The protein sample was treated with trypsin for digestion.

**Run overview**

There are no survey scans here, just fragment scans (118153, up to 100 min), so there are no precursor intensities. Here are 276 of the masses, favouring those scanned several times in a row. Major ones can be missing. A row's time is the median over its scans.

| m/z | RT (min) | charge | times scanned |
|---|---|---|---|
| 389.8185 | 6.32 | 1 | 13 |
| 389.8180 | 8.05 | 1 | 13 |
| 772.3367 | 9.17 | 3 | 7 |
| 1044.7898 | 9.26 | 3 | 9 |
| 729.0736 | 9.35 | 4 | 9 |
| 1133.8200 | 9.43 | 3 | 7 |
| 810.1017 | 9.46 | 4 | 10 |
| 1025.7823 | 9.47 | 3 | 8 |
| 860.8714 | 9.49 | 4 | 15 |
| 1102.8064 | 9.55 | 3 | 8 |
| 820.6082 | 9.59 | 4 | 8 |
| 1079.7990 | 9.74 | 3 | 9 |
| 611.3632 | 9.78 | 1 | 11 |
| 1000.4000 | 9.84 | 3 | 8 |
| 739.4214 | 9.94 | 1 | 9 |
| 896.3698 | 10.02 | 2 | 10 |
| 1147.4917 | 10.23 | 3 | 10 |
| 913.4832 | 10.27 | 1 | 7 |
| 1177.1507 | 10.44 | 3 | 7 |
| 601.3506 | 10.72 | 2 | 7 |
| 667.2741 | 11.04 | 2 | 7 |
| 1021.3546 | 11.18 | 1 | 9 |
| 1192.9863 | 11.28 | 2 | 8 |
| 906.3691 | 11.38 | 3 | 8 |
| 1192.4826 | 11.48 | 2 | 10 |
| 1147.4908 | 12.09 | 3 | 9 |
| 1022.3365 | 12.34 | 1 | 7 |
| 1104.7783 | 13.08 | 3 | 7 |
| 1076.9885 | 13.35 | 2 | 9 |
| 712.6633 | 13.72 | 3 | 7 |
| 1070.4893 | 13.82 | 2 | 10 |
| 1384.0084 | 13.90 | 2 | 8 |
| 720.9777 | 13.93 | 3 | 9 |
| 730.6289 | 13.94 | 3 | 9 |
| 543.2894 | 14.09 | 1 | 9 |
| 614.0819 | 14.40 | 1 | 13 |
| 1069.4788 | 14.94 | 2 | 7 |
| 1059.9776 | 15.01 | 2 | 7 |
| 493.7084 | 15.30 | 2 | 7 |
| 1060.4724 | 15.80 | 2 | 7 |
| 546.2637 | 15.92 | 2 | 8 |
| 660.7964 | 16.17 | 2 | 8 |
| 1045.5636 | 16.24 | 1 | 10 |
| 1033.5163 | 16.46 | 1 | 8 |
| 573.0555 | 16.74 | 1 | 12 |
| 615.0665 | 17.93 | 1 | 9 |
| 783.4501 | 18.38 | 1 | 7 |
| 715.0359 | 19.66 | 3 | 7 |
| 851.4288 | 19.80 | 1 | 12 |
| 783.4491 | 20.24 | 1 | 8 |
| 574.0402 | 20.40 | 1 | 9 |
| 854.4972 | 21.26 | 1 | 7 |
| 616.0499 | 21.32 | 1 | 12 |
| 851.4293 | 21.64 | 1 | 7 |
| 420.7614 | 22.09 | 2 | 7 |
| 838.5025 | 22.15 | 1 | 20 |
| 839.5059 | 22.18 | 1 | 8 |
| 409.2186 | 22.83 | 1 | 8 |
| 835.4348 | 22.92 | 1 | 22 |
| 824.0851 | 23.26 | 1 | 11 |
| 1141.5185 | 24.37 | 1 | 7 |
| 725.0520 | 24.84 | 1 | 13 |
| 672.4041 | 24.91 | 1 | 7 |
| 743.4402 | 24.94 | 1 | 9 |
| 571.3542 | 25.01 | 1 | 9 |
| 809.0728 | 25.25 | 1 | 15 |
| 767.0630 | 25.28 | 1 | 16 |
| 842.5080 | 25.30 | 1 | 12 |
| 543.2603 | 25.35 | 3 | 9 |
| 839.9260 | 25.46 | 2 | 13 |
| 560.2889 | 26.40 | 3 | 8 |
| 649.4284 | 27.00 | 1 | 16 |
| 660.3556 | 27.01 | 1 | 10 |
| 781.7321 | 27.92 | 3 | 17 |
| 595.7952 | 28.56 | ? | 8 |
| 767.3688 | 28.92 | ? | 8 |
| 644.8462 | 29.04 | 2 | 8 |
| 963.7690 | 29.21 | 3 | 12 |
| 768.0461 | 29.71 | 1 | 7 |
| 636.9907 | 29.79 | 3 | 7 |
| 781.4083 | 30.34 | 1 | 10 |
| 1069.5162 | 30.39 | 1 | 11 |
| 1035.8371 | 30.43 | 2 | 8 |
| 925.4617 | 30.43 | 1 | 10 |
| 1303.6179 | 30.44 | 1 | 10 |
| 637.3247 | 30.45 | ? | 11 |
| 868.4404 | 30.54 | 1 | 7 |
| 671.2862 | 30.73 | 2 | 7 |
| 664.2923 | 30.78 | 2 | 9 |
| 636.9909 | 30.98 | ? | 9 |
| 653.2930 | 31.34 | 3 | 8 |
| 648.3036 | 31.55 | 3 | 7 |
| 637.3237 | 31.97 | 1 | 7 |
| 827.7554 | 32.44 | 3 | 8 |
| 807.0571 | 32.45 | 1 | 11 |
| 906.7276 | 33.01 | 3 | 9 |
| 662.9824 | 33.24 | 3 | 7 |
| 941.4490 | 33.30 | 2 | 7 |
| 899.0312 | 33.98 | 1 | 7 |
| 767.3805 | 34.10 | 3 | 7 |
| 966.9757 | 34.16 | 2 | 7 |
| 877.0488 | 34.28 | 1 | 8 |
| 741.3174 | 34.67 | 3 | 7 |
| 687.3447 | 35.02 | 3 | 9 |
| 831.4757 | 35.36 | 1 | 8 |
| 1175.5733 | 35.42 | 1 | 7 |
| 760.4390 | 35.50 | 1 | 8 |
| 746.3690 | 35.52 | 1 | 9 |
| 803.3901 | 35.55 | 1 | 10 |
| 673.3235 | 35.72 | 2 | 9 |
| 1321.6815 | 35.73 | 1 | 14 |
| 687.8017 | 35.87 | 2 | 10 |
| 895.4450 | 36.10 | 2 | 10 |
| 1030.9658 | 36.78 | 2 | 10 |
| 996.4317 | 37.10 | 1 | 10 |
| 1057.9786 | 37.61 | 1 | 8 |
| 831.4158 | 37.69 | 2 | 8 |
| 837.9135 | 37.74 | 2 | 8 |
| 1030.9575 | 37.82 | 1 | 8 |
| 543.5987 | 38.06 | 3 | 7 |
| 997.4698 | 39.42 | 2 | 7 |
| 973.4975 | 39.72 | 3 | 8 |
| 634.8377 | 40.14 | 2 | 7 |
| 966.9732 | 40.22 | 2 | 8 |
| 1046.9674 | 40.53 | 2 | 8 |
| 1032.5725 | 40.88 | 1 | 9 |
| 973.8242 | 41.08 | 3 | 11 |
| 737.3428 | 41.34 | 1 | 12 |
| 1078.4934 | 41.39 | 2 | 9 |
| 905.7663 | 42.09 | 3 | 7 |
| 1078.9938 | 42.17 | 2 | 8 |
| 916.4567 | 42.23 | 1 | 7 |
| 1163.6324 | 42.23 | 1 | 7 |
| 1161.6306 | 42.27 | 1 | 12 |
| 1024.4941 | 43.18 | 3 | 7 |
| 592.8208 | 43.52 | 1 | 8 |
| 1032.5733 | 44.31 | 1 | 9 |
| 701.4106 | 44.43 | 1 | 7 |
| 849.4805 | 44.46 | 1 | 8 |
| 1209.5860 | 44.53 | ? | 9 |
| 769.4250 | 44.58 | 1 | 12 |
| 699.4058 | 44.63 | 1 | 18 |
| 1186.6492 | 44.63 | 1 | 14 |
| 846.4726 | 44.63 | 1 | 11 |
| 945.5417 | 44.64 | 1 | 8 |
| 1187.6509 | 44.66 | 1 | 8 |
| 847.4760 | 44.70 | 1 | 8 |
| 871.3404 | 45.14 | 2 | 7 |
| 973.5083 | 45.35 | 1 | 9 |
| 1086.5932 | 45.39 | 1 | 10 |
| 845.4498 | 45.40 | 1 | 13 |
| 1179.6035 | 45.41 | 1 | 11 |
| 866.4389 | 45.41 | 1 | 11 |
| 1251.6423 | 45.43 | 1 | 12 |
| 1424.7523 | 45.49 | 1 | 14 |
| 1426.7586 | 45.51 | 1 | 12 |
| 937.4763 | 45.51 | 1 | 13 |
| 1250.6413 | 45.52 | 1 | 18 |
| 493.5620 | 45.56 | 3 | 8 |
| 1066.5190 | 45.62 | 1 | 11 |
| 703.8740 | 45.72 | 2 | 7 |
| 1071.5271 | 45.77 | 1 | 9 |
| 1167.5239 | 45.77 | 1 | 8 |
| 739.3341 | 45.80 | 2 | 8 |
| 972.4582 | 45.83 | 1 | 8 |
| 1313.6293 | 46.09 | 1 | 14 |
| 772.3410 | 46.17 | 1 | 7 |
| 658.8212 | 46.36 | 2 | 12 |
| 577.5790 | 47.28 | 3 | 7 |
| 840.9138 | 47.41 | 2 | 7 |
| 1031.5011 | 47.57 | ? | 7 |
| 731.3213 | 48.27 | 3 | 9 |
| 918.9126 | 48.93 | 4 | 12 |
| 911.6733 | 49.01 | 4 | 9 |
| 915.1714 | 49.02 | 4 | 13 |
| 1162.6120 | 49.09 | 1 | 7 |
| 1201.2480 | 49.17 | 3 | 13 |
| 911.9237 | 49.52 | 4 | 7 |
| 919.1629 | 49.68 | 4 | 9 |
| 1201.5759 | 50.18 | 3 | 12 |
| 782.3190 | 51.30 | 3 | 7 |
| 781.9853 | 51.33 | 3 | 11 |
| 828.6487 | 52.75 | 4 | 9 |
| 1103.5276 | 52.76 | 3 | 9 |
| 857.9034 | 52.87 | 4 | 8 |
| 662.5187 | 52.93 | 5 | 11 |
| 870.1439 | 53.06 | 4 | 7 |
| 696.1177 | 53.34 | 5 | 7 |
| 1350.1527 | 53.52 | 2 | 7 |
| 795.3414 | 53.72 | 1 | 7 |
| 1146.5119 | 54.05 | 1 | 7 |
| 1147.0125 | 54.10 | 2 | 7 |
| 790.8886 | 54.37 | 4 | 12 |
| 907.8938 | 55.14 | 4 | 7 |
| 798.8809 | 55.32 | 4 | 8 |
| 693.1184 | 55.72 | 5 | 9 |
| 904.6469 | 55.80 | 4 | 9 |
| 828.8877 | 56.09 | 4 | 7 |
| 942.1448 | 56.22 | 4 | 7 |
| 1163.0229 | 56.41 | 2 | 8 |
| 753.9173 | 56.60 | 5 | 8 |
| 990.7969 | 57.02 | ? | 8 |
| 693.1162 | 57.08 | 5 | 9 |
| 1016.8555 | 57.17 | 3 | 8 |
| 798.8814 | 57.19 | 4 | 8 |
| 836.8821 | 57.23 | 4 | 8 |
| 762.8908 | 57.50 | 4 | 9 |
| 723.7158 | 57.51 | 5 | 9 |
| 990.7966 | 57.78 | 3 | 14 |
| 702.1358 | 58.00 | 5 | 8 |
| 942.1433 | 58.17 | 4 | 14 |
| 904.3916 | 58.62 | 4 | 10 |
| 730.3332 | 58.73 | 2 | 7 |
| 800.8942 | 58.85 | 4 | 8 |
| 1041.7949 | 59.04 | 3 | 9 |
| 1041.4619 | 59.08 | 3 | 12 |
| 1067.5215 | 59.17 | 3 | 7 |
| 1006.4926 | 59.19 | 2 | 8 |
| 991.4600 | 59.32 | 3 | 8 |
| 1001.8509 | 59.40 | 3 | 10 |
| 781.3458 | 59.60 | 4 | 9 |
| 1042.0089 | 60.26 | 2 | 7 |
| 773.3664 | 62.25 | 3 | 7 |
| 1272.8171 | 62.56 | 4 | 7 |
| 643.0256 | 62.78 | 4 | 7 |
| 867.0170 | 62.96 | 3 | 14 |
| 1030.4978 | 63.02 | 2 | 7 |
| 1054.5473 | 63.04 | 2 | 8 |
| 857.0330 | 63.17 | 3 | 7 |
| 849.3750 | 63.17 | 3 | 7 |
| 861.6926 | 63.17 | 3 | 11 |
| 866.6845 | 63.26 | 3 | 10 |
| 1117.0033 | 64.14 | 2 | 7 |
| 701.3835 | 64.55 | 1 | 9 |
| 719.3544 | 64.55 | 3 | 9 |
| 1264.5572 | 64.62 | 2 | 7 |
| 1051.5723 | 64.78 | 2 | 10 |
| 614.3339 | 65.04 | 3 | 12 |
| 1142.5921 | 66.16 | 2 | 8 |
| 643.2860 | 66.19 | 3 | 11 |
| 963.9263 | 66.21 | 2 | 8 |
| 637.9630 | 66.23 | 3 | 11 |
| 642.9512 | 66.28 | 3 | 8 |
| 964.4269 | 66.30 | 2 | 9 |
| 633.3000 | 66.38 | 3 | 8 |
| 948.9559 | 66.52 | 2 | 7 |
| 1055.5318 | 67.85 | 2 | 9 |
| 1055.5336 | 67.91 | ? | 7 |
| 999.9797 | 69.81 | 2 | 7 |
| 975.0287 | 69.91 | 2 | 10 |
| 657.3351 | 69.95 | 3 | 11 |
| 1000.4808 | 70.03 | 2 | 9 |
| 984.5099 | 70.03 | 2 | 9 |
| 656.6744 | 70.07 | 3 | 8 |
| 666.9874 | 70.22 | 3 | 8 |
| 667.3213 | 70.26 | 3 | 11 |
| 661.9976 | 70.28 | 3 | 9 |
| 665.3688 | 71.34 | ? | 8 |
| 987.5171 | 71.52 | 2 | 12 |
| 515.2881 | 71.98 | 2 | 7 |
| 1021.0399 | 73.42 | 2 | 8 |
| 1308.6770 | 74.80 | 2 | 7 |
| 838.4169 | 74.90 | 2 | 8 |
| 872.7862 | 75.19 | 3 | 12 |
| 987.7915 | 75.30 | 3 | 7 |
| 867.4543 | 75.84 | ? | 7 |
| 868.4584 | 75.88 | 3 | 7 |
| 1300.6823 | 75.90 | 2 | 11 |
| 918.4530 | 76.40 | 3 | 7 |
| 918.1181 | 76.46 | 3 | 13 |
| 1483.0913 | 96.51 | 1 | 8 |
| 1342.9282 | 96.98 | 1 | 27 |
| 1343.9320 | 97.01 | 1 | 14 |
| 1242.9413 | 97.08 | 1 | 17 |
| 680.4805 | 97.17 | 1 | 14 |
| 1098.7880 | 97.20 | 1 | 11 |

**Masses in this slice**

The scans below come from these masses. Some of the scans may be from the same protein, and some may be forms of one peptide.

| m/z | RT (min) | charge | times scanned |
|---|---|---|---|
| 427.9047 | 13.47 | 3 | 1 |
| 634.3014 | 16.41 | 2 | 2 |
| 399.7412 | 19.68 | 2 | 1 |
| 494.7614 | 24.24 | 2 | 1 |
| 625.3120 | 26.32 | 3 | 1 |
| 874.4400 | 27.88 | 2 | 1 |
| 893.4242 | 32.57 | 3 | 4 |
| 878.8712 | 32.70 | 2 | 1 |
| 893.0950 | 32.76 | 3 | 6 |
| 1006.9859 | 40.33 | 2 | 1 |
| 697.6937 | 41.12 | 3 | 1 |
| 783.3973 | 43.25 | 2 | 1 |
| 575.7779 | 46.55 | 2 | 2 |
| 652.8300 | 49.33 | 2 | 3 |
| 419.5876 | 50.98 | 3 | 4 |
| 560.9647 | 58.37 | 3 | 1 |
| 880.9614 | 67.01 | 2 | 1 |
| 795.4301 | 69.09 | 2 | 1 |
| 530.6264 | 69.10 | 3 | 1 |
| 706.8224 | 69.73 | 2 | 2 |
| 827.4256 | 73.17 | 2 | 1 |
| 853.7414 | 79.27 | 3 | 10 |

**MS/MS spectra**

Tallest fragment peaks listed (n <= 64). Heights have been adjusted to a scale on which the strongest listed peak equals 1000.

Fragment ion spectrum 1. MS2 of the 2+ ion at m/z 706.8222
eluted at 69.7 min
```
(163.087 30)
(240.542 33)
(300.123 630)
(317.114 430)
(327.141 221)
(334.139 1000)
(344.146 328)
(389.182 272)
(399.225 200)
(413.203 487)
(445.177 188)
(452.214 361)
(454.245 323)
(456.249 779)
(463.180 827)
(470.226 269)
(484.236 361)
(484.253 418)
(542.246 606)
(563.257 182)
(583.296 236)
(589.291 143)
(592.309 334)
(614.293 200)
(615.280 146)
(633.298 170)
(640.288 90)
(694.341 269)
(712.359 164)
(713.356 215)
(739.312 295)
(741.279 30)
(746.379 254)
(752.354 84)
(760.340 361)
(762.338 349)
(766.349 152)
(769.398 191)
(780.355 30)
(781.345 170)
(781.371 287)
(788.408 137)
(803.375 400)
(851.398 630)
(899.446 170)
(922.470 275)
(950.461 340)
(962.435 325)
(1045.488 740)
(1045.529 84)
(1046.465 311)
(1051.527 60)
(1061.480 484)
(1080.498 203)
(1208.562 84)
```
Candidate: GFYPSDIAVEWE (confidence 0.99)
What each peak is: 334.139 y2, 463.180 y3, 1045.488 y9, 300.123 internal PSD, 851.398 b8, 413.203 internal PSDI, 1061.480 b10-H2O, 762.338 b7-H2O, 950.461 b9, 922.470 a9, 746.379 y6, 399.225 internal DIAV, 445.177 y3-H2O, 633.298 y5, 615.280 y5-H2O, 1208.562 y10, 780.355 b7

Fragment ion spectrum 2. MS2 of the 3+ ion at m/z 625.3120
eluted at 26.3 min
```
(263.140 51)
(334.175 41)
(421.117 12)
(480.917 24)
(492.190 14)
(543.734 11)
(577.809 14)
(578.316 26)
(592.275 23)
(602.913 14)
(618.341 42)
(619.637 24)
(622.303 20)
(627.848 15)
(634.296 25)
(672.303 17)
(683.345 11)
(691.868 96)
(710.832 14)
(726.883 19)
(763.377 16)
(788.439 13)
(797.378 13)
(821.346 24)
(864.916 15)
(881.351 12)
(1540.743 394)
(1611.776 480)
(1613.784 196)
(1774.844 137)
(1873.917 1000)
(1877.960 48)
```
Candidate: VYAKGETNHNIQQESR (confidence 0.60); else something else (confidence 0.40)
What each peak is: 1873.917 p, 1611.776 y14, 1540.743 y13, 1774.844 y15, 263.140 b2, 334.175 b3, 619.637 p-NH3^3

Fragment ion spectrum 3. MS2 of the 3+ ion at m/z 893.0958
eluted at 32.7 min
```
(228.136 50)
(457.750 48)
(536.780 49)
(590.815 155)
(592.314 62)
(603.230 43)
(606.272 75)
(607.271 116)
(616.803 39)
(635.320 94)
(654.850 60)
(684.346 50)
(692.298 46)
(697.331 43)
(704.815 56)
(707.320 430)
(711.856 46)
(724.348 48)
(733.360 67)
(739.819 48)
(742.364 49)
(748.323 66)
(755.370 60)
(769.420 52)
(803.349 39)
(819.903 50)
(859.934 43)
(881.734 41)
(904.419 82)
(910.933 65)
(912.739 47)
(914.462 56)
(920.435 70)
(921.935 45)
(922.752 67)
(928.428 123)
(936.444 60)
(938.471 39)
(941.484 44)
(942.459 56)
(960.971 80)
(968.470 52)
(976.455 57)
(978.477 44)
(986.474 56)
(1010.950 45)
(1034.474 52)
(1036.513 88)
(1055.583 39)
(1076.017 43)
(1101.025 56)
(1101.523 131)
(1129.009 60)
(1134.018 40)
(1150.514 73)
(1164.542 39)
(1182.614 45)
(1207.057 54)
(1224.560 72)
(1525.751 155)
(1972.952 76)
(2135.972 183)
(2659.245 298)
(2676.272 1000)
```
Candidate: VQWKVDNALQSGNSQESVTEQDSK (confidence 0.90)
What each peak is: 707.320 y6, 2135.972 y20, 1101.523 b20^2 M+1, 1036.513 b19^2, 904.419 y17^2, 606.272 y5, 1150.514 y10, 748.323 y14^2, 755.370 b14-H2O^2, 654.850 b12-H2O^2, 936.444 b17^2, 704.815 y13^2, 1101.025 b20^2, 228.136 b2, 819.903 b15-NH3^2, 739.819 y14-NH3^2, 711.856 b13-H2O^2, 1182.614 b10, 941.484 b8, 803.349 y15-H2O^2

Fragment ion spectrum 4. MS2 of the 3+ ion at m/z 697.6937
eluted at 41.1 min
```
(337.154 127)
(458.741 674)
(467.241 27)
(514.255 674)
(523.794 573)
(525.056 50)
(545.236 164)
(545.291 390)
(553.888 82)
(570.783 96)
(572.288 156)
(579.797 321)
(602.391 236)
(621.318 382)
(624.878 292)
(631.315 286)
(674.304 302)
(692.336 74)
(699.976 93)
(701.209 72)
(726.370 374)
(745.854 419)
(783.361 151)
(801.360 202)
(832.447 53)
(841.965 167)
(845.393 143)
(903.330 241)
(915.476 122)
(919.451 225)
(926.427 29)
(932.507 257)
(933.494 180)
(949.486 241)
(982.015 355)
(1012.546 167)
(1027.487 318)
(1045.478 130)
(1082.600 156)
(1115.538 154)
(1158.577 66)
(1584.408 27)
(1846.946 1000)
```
Candidate: MIQDGKGDVTITN(deam)DGATILK (confidence 0.80); else something else (confidence 0.20)
What each peak is: 1846.946 y18, 458.741 y9-NH3^2, 514.255 b10-H2O^2, 523.794 y10^2, 621.318 b12-H2O^2, 579.797 b11^2, 1027.487 b10-H2O, 602.391 y6, 933.494 y9, 545.236 b5, 845.393 b8, 1045.478 b10, 915.476 y9-H2O, 570.783 b11-H2O^2, 1158.577 b11, 832.447 y8, 926.427 b9-H2O, 467.241 y9^2

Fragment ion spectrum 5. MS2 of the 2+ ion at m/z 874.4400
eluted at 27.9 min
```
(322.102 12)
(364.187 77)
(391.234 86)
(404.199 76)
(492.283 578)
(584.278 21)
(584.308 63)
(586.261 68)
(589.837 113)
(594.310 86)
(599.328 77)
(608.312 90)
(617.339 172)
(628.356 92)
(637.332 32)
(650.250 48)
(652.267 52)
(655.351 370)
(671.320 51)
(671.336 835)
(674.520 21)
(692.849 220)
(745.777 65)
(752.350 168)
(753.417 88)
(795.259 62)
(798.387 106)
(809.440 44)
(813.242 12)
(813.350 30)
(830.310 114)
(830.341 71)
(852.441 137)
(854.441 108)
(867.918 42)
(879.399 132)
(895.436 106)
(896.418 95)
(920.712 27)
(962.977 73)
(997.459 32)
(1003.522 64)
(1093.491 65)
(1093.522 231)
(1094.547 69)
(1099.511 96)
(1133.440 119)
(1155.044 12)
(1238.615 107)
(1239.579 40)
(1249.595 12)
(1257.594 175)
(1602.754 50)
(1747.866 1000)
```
Candidate: TYVKYPTPC(cam)QTYVK (confidence 0.90)
What each peak is: 1747.866 p, 492.283 b4, 655.351 b5, 1093.522 y9, 692.849 y11^2, 798.387 y6, 895.436 y7, 391.234 y3-H2O, 364.187 b3, 1093.491 b9-NH3, 1239.579 y10-NH3, 637.332 b5-H2O

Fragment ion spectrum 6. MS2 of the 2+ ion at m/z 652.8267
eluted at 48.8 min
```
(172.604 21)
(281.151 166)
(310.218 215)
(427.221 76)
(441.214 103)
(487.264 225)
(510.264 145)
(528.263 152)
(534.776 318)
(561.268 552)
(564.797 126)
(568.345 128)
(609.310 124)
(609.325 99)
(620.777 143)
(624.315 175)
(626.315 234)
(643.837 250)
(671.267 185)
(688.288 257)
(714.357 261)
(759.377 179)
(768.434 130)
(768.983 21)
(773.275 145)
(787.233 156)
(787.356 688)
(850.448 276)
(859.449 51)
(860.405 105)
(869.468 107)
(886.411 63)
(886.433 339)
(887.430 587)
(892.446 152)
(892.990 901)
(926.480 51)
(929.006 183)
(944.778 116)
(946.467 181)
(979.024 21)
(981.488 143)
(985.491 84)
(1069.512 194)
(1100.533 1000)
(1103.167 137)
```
Candidate: TPEVTC(cam)VVVDVS (confidence 0.99)
What each peak is: 1100.533 b10, 787.356 b7, 886.433 b8, 688.288 b6, 759.377 y7-H2O, 528.263 b5, 510.264 b5-H2O, 860.405 y8-H2O, 985.491 b9, 427.221 b4

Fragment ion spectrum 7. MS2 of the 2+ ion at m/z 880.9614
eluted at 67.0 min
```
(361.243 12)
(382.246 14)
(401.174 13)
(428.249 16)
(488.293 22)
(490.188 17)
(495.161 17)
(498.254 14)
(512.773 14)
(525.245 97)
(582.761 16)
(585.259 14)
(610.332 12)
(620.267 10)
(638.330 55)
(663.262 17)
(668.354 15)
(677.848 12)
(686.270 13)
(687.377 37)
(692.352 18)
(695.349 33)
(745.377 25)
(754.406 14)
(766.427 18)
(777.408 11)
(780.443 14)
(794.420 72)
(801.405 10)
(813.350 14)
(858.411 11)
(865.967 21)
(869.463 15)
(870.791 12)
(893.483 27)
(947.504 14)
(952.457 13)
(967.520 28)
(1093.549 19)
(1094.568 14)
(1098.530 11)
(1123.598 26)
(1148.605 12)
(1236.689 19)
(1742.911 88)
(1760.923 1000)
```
Candidate: (pyro)-QLYHLGVVEAYSGLTK (confidence 0.99)
What each peak is: 1760.923 p, 525.245 b4, 794.420 b7, 638.330 b5, 687.377 y13^2, 695.349 b6, 967.520 y9, 893.483 b8, 1123.598 y11, 1236.689 y12, 1093.549 b10, 766.427 a7, 668.354 y6, 610.332 y12-NH3^2, 361.243 y3, 777.408 b7-NH3

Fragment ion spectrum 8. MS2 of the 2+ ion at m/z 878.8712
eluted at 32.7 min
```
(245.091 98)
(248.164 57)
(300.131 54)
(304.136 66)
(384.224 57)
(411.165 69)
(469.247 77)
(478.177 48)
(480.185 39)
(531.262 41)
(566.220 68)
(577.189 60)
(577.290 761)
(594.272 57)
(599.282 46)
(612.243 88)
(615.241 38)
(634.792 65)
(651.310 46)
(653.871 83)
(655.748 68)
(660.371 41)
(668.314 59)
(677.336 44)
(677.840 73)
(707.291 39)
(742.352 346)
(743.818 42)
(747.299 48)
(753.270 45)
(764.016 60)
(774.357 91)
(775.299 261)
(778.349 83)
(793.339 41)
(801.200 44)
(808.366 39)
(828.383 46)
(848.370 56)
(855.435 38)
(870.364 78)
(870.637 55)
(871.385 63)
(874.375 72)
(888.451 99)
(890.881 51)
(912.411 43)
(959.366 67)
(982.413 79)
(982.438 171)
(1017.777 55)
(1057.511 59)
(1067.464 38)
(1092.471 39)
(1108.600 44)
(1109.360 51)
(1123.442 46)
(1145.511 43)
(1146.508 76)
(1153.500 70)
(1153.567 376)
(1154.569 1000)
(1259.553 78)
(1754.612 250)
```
Candidate: GNAGQ(-nh3)SNYGFANSAMER (confidence 0.35); else something else (confidence 0.65)
What each peak is: 775.299 b8, 982.438 y9, 612.243 b7, 778.349 y7, 870.364 p-NH3^2, 1259.553 y11, 411.165 b5, 300.131 b4, 1145.511 y10, 793.339 y15^2, 480.185 b6-H2O

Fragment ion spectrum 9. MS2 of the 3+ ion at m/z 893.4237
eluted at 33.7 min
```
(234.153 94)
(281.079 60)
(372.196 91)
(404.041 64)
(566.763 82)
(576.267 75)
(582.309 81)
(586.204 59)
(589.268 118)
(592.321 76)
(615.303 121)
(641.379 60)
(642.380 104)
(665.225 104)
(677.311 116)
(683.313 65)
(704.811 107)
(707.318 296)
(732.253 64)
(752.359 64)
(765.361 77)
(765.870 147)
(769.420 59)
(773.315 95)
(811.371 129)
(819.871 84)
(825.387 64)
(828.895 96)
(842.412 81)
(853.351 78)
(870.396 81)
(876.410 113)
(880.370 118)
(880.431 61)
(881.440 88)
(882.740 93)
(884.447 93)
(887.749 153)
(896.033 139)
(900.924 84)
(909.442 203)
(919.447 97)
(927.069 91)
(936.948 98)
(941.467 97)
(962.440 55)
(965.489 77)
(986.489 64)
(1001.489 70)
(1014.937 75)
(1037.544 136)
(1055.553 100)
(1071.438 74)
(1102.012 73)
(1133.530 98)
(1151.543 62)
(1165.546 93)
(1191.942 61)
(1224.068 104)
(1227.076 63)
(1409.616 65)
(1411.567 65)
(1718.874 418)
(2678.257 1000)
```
Candidate: VQWKVDN(deam)ALQSGNSQESVTEQDSK (confidence 0.30); else something else (confidence 0.70)
What each peak is: 2678.257 p, 707.318 y6, 887.749 p-NH3^3, 1037.544 b9-H2O, 876.410 y8-NH3, 704.811 y13^2, 1055.553 b9, 936.948 b17^2, 828.895 b15^2, 1165.546 b21^2, 566.763 y10-H2O^2, 986.489 b18^2, 641.379 b5

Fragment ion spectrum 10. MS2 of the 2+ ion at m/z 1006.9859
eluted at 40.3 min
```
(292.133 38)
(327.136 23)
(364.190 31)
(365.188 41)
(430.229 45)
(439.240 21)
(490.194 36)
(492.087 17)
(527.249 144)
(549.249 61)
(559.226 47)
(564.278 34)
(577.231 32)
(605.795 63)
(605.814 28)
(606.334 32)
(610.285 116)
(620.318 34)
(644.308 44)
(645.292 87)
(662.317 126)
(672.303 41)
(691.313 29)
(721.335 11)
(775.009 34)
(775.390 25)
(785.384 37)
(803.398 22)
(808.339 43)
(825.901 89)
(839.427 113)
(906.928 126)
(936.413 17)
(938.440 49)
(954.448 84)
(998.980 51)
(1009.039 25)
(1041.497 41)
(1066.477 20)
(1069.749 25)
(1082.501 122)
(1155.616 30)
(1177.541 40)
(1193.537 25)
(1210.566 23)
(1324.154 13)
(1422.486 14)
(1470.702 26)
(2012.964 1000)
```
Candidate: SLYYYIQQDTKGDYQK (confidence 0.99)
What each peak is: 2012.964 p, 527.249 b4, 906.928 y14^2, 1082.501 y9, 610.285 y5, 839.427 y7, 954.448 y8, 605.795 y10^2, 672.303 b5-H2O, 1041.497 b8-H2O, 785.384 b6-H2O, 490.194 internal YYY, 364.190 b3, 1193.537 y10-NH3, 1210.566 y10, 803.398 b6

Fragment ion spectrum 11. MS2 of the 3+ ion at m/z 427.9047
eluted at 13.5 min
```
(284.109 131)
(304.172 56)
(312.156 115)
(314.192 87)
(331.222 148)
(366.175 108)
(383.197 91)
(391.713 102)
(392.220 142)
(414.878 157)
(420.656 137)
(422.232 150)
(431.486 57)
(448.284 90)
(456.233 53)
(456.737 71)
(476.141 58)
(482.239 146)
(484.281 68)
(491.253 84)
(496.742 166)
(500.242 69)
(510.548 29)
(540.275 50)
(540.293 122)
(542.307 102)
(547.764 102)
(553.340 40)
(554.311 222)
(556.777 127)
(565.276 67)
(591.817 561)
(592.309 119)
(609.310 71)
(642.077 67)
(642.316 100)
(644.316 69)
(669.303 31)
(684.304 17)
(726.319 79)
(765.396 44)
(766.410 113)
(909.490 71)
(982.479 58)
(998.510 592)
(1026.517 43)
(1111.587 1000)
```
Candidate: VALSEPQPERR (confidence 0.85); else something else (confidence 0.15)
What each peak is: 1111.587 y9, 998.510 y8, 591.817 y10^2, 422.232 p-NH3^3, 331.222 y2, 540.293 y4-NH3, 391.713 y6^2, 383.197 y6-NH3^2, 314.192 y2-NH3, 456.233 y7^2, 765.396 y6-NH3

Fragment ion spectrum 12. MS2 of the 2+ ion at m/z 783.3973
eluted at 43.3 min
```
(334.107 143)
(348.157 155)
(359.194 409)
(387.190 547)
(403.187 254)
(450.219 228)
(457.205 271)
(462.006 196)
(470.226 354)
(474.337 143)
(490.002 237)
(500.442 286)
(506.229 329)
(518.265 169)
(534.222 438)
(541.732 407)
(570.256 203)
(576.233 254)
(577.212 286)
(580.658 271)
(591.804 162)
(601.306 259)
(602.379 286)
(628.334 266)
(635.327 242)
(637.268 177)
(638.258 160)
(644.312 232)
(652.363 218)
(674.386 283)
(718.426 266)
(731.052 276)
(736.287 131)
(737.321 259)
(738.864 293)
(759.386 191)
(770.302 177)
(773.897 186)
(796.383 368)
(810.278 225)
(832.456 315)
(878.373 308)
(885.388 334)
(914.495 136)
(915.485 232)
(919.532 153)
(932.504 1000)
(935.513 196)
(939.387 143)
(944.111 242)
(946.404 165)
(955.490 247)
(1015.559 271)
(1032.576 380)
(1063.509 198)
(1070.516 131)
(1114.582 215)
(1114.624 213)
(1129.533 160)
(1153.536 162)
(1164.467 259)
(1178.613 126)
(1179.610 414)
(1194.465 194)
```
Candidate: DASLM(ox)VTN(deam)DGATILK (confidence 0.40); else something else (confidence 0.60)
What each peak is: 387.190 b4, 534.222 b5, 1179.610 y11, 1032.576 y10, 832.456 y8, 1015.559 y10-NH3, 915.485 y9-H2O, 946.404 b9-H2O, 474.337 y4

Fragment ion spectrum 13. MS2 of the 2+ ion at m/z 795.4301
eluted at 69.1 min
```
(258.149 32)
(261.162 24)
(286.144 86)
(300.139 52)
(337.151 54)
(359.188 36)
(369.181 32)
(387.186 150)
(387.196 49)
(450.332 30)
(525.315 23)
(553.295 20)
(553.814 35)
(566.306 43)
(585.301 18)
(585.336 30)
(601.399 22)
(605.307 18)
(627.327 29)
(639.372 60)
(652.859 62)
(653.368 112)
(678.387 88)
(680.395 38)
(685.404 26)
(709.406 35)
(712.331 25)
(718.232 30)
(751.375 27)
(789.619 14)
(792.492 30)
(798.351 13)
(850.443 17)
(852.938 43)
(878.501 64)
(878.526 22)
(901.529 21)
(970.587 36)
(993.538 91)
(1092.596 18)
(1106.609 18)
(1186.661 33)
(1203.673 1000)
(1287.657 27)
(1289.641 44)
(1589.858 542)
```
Candidate: GDLTPLDSLIDFKR (confidence 0.99)
What each peak is: 1203.673 y10, 1589.858 p, 387.186 b4, 993.538 y8, 678.387 y5, 286.144 b3, 878.501 y7, 652.859 y11^2, 639.372 internal PLDSLI, 553.814 y9^2, 709.406 y12^2, 1186.661 y10-NH3, 258.149 a3, 369.181 b4-H2O, 1287.657 b12, 1106.609 y9

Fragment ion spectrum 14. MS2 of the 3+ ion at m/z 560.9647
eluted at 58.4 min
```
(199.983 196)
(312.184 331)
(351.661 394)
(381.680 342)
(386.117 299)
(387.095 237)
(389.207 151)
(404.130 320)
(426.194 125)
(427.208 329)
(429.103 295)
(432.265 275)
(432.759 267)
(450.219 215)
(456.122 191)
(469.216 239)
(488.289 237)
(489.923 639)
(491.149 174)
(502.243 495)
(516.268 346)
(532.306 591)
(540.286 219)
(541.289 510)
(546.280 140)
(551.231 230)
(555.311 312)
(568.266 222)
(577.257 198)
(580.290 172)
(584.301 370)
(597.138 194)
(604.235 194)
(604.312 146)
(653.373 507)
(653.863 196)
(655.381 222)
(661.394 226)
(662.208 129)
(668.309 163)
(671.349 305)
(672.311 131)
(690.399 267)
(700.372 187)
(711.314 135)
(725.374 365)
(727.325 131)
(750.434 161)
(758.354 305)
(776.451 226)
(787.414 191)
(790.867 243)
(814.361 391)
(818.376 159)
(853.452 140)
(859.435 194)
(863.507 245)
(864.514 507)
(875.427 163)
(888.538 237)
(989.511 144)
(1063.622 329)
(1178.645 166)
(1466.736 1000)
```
Candidate: TIC(cam)QDSLPLLLDHR (confidence 0.99)
What each peak is: 1466.736 y12, 532.306 y9^2, 653.373 y5, 725.374 y12-NH3^2, 312.184 y2, 427.208 y3, 1063.622 y9, 432.265 y7^2, 863.507 y7, 540.286 y4, 653.863 y11^2, 1178.645 y10, 818.376 b7

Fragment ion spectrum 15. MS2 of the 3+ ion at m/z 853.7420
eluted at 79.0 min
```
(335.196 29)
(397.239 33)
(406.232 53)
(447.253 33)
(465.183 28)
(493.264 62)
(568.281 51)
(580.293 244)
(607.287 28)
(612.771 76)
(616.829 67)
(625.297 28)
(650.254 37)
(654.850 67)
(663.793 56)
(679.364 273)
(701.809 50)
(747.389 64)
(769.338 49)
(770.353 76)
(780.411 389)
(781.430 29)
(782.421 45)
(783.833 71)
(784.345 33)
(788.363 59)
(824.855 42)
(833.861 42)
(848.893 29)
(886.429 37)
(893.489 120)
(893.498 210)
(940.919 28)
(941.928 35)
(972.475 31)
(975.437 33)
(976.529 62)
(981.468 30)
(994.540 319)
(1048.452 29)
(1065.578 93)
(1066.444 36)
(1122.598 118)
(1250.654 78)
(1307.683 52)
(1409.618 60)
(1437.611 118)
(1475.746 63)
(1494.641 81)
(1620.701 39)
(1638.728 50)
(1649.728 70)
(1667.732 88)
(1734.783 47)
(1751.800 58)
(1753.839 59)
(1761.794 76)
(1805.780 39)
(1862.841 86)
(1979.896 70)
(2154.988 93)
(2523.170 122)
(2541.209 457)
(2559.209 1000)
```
Candidate: IMDSDLESINAAEDKYSQKEDR isolated at M+2 (confidence 0.60); else something else (confidence 0.40)
What each peak is: 1753.839 y15, 941.928 b17^2

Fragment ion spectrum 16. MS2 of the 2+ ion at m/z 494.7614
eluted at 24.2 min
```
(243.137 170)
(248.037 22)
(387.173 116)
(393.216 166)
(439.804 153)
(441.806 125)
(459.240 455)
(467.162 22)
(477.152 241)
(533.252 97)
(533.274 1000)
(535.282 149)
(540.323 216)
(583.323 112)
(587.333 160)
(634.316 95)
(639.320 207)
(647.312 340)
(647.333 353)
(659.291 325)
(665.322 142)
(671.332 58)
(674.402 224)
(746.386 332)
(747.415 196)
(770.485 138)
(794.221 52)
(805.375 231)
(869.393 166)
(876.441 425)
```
Candidate: ELVNPASMK (confidence 0.90)
What each peak is: 533.274 y5, 647.312 y6, 746.386 y7, 243.137 b2, 535.282 b5-H2O

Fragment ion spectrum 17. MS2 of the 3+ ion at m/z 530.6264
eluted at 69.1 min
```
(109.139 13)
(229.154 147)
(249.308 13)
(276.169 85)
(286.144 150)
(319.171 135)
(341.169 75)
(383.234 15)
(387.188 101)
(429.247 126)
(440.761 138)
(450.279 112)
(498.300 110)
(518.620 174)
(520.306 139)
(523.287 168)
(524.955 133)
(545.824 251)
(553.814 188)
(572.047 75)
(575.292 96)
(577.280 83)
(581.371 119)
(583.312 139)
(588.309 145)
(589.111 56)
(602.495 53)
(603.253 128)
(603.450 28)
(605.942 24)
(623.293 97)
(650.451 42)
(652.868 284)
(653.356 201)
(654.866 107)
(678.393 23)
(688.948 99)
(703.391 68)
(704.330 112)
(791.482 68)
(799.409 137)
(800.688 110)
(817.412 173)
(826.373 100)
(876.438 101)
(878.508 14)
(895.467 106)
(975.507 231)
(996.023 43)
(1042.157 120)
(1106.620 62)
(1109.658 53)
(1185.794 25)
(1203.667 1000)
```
Same neutral mass as scan 13, at another charge and at about the same time. The peaks in common include that scan's b3, b4, y5, y7, y9, y9^2, y10 and y11^2.
Candidate: GDLTPLDSLIDFKR (confidence 0.99)
What each peak is: 1203.667 y10, 652.868 y11^2, 975.507 y8-H2O, 553.814 y9^2, 286.144 b3, 524.955 p-NH3^3, 450.279 y3, 387.188 b4, 791.482 y6, 1106.620 y9, 678.393 y5, 878.508 y7

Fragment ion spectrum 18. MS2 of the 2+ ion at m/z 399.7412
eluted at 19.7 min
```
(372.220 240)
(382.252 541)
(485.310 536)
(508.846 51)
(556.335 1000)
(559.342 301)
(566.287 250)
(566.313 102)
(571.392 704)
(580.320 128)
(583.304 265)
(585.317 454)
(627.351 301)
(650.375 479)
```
Candidate: ELALQPK (confidence 0.70); else something else (confidence 0.30)
What each peak is: 556.335 y5, 485.310 y4, 372.220 y3

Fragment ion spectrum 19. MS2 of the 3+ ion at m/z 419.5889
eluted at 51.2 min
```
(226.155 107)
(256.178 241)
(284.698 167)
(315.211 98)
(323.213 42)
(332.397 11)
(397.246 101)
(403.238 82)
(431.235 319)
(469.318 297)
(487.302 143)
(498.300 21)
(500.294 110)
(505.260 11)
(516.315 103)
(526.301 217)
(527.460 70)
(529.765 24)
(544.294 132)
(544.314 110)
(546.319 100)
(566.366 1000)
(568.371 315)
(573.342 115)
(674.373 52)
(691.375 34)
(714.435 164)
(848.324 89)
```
Candidate: PSVFLFPPKPK (confidence 0.50); else PSVFIFPPKPK (confidence 0.50)
What each peak is under the best match: 566.366 y5, 431.235 b4, 469.318 y4, 526.301 b5-H2O, 487.302 y8^2, 544.314 b5, 226.155 y2-H2O, 403.238 a4, 691.375 b6, 498.300 b9-H2O^2

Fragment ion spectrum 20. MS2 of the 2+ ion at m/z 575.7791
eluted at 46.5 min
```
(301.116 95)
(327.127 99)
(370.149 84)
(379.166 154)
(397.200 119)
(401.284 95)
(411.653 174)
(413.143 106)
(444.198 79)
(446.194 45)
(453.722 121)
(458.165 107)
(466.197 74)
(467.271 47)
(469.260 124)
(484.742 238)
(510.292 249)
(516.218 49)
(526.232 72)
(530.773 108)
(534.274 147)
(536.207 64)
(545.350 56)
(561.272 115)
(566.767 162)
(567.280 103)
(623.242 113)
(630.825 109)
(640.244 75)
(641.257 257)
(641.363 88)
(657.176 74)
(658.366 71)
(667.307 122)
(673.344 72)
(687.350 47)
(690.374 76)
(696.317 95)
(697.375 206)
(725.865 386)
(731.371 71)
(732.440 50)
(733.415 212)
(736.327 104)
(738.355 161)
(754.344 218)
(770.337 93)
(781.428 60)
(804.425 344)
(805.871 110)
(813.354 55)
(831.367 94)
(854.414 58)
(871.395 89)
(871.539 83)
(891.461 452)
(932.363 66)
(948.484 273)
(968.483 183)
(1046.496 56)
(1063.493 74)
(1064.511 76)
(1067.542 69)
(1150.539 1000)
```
Candidate: SDGSFFLYSK (confidence 0.99)
What each peak is: 1150.539 p, 891.461 y7, 804.425 y6, 948.484 y8, 641.257 b6, 510.292 y4, 754.344 b7, 566.767 p-H2O^2, 623.242 b6-H2O, 736.327 b7-H2O

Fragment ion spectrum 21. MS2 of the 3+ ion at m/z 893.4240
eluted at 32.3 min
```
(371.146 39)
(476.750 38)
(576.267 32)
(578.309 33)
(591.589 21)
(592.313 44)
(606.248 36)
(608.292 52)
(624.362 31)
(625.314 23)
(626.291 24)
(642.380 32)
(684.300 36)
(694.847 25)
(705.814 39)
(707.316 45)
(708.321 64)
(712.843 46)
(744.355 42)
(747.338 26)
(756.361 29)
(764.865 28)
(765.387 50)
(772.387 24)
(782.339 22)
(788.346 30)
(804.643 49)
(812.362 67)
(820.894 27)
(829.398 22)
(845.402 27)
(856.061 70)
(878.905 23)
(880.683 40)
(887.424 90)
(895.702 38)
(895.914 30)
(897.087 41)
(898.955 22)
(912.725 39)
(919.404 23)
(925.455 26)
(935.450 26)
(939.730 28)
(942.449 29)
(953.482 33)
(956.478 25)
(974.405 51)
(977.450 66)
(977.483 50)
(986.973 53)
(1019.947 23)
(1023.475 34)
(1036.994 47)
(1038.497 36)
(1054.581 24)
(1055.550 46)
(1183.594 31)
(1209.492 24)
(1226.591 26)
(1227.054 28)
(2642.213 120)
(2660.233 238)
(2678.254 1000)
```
Candidate: VQWKVDN(deam)ALQSGNSQESVTEQDSK (confidence 0.40); else VQ(deam)WKVDNALQSGNSQESVTEQDSK (confidence 0.15); else something else (confidence 0.45)
What each peak is under the best match: 2678.254 p, 887.424 p-H2O^3, 812.362 y15^2, 977.483 b18-H2O^2, 1036.994 b19^2, 712.843 b13-NH3^2, 1055.550 b9, 707.316 y6, 592.313 b10^2, 624.362 b5-NH3, 1183.594 b10, 895.914 y17-NH3^2, 756.361 b14-NH3^2, 764.865 b14^2, 925.455 b8-NH3

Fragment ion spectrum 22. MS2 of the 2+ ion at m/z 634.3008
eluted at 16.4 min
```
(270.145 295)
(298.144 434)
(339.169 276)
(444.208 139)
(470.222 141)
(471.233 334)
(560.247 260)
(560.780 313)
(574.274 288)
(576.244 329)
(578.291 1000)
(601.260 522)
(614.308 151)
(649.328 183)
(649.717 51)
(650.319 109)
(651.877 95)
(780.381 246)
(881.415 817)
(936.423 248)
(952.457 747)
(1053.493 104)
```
Candidate: (ac)-ATTATMATSGSAR (confidence 0.99)
What each peak is: 578.291 y6, 881.415 y9, 952.457 y10, 601.260 b6-H2O, 298.144 b3-H2O, 780.381 y8, 649.328 y7, 470.222 b5-H2O, 1053.493 y11

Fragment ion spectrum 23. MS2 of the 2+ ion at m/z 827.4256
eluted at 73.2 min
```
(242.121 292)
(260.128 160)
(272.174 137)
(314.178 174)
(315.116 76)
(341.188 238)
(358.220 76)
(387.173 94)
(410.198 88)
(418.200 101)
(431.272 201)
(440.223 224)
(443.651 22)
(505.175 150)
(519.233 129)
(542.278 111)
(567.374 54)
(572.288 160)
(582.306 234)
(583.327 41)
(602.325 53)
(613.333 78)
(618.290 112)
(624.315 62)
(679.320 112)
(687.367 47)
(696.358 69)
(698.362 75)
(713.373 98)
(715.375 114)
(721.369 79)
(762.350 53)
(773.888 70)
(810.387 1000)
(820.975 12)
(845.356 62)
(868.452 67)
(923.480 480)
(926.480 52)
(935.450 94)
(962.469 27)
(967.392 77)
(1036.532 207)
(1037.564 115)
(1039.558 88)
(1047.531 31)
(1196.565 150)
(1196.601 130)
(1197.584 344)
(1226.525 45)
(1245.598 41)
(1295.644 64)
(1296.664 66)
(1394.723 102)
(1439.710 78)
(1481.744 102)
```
Candidate: TASVVC(cam)LLNNFYPR (confidence 0.99)
What each peak is: 810.387 y6, 923.480 y7, 341.188 b4-H2O, 582.306 y4, 260.128 b3, 272.174 y2, 1196.601 y9, 618.290 b6, 679.320 y5-NH3, 1394.723 y11, 1481.744 y12, 713.373 b7-H2O, 696.358 y5, 1295.644 y10

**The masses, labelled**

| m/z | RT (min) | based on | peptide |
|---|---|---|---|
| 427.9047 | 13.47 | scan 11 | VALSEPQPERR |
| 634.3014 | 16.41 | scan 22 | (ac)-ATTATMATSGSAR |
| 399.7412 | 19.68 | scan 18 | ELALQPK (uncertain) |
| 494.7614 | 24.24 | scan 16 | ELVNPASMK |
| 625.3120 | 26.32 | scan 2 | VYAKGETNHNIQQESR (uncertain) |
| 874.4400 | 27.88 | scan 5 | TYVKYPTPC(cam)QTYVK |
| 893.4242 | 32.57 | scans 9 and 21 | VQWKVDN(deam)ALQSGNSQESVTEQDSK (only a guess) |
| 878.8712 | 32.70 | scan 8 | GNAGQ(-nh3)SNYGFANSAMER (only a guess) |
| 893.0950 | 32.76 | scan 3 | VQWKVDNALQSGNSQESVTEQDSK |
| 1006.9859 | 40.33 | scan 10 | SLYYYIQQDTKGDYQK |
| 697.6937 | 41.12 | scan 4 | MIQDGKGDVTITN(deam)DGATILK (uncertain) |
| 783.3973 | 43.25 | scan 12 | DASLM(ox)VTN(deam)DGATILK (only a guess) |
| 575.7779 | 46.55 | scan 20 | SDGSFFLYSK |
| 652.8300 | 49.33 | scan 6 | TPEVTC(cam)VVVDVS |
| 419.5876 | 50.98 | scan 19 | PSVFLFPPKPK (I or L uncertain) |
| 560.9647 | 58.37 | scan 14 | TIC(cam)QDSLPLLLDHR |
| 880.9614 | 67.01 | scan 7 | (pyro)-QLYHLGVVEAYSGLTK |
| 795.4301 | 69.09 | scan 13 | GDLTPLDSLIDFKR |
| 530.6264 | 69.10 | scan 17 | GDLTPLDSLIDFKR |
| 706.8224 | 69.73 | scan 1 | GFYPSDIAVEWE |
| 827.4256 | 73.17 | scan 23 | TASVVC(cam)LLNNFYPR |
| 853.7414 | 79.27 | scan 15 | IMDSDLESINAAEDKYSQKEDR isolated at M+2 (uncertain) |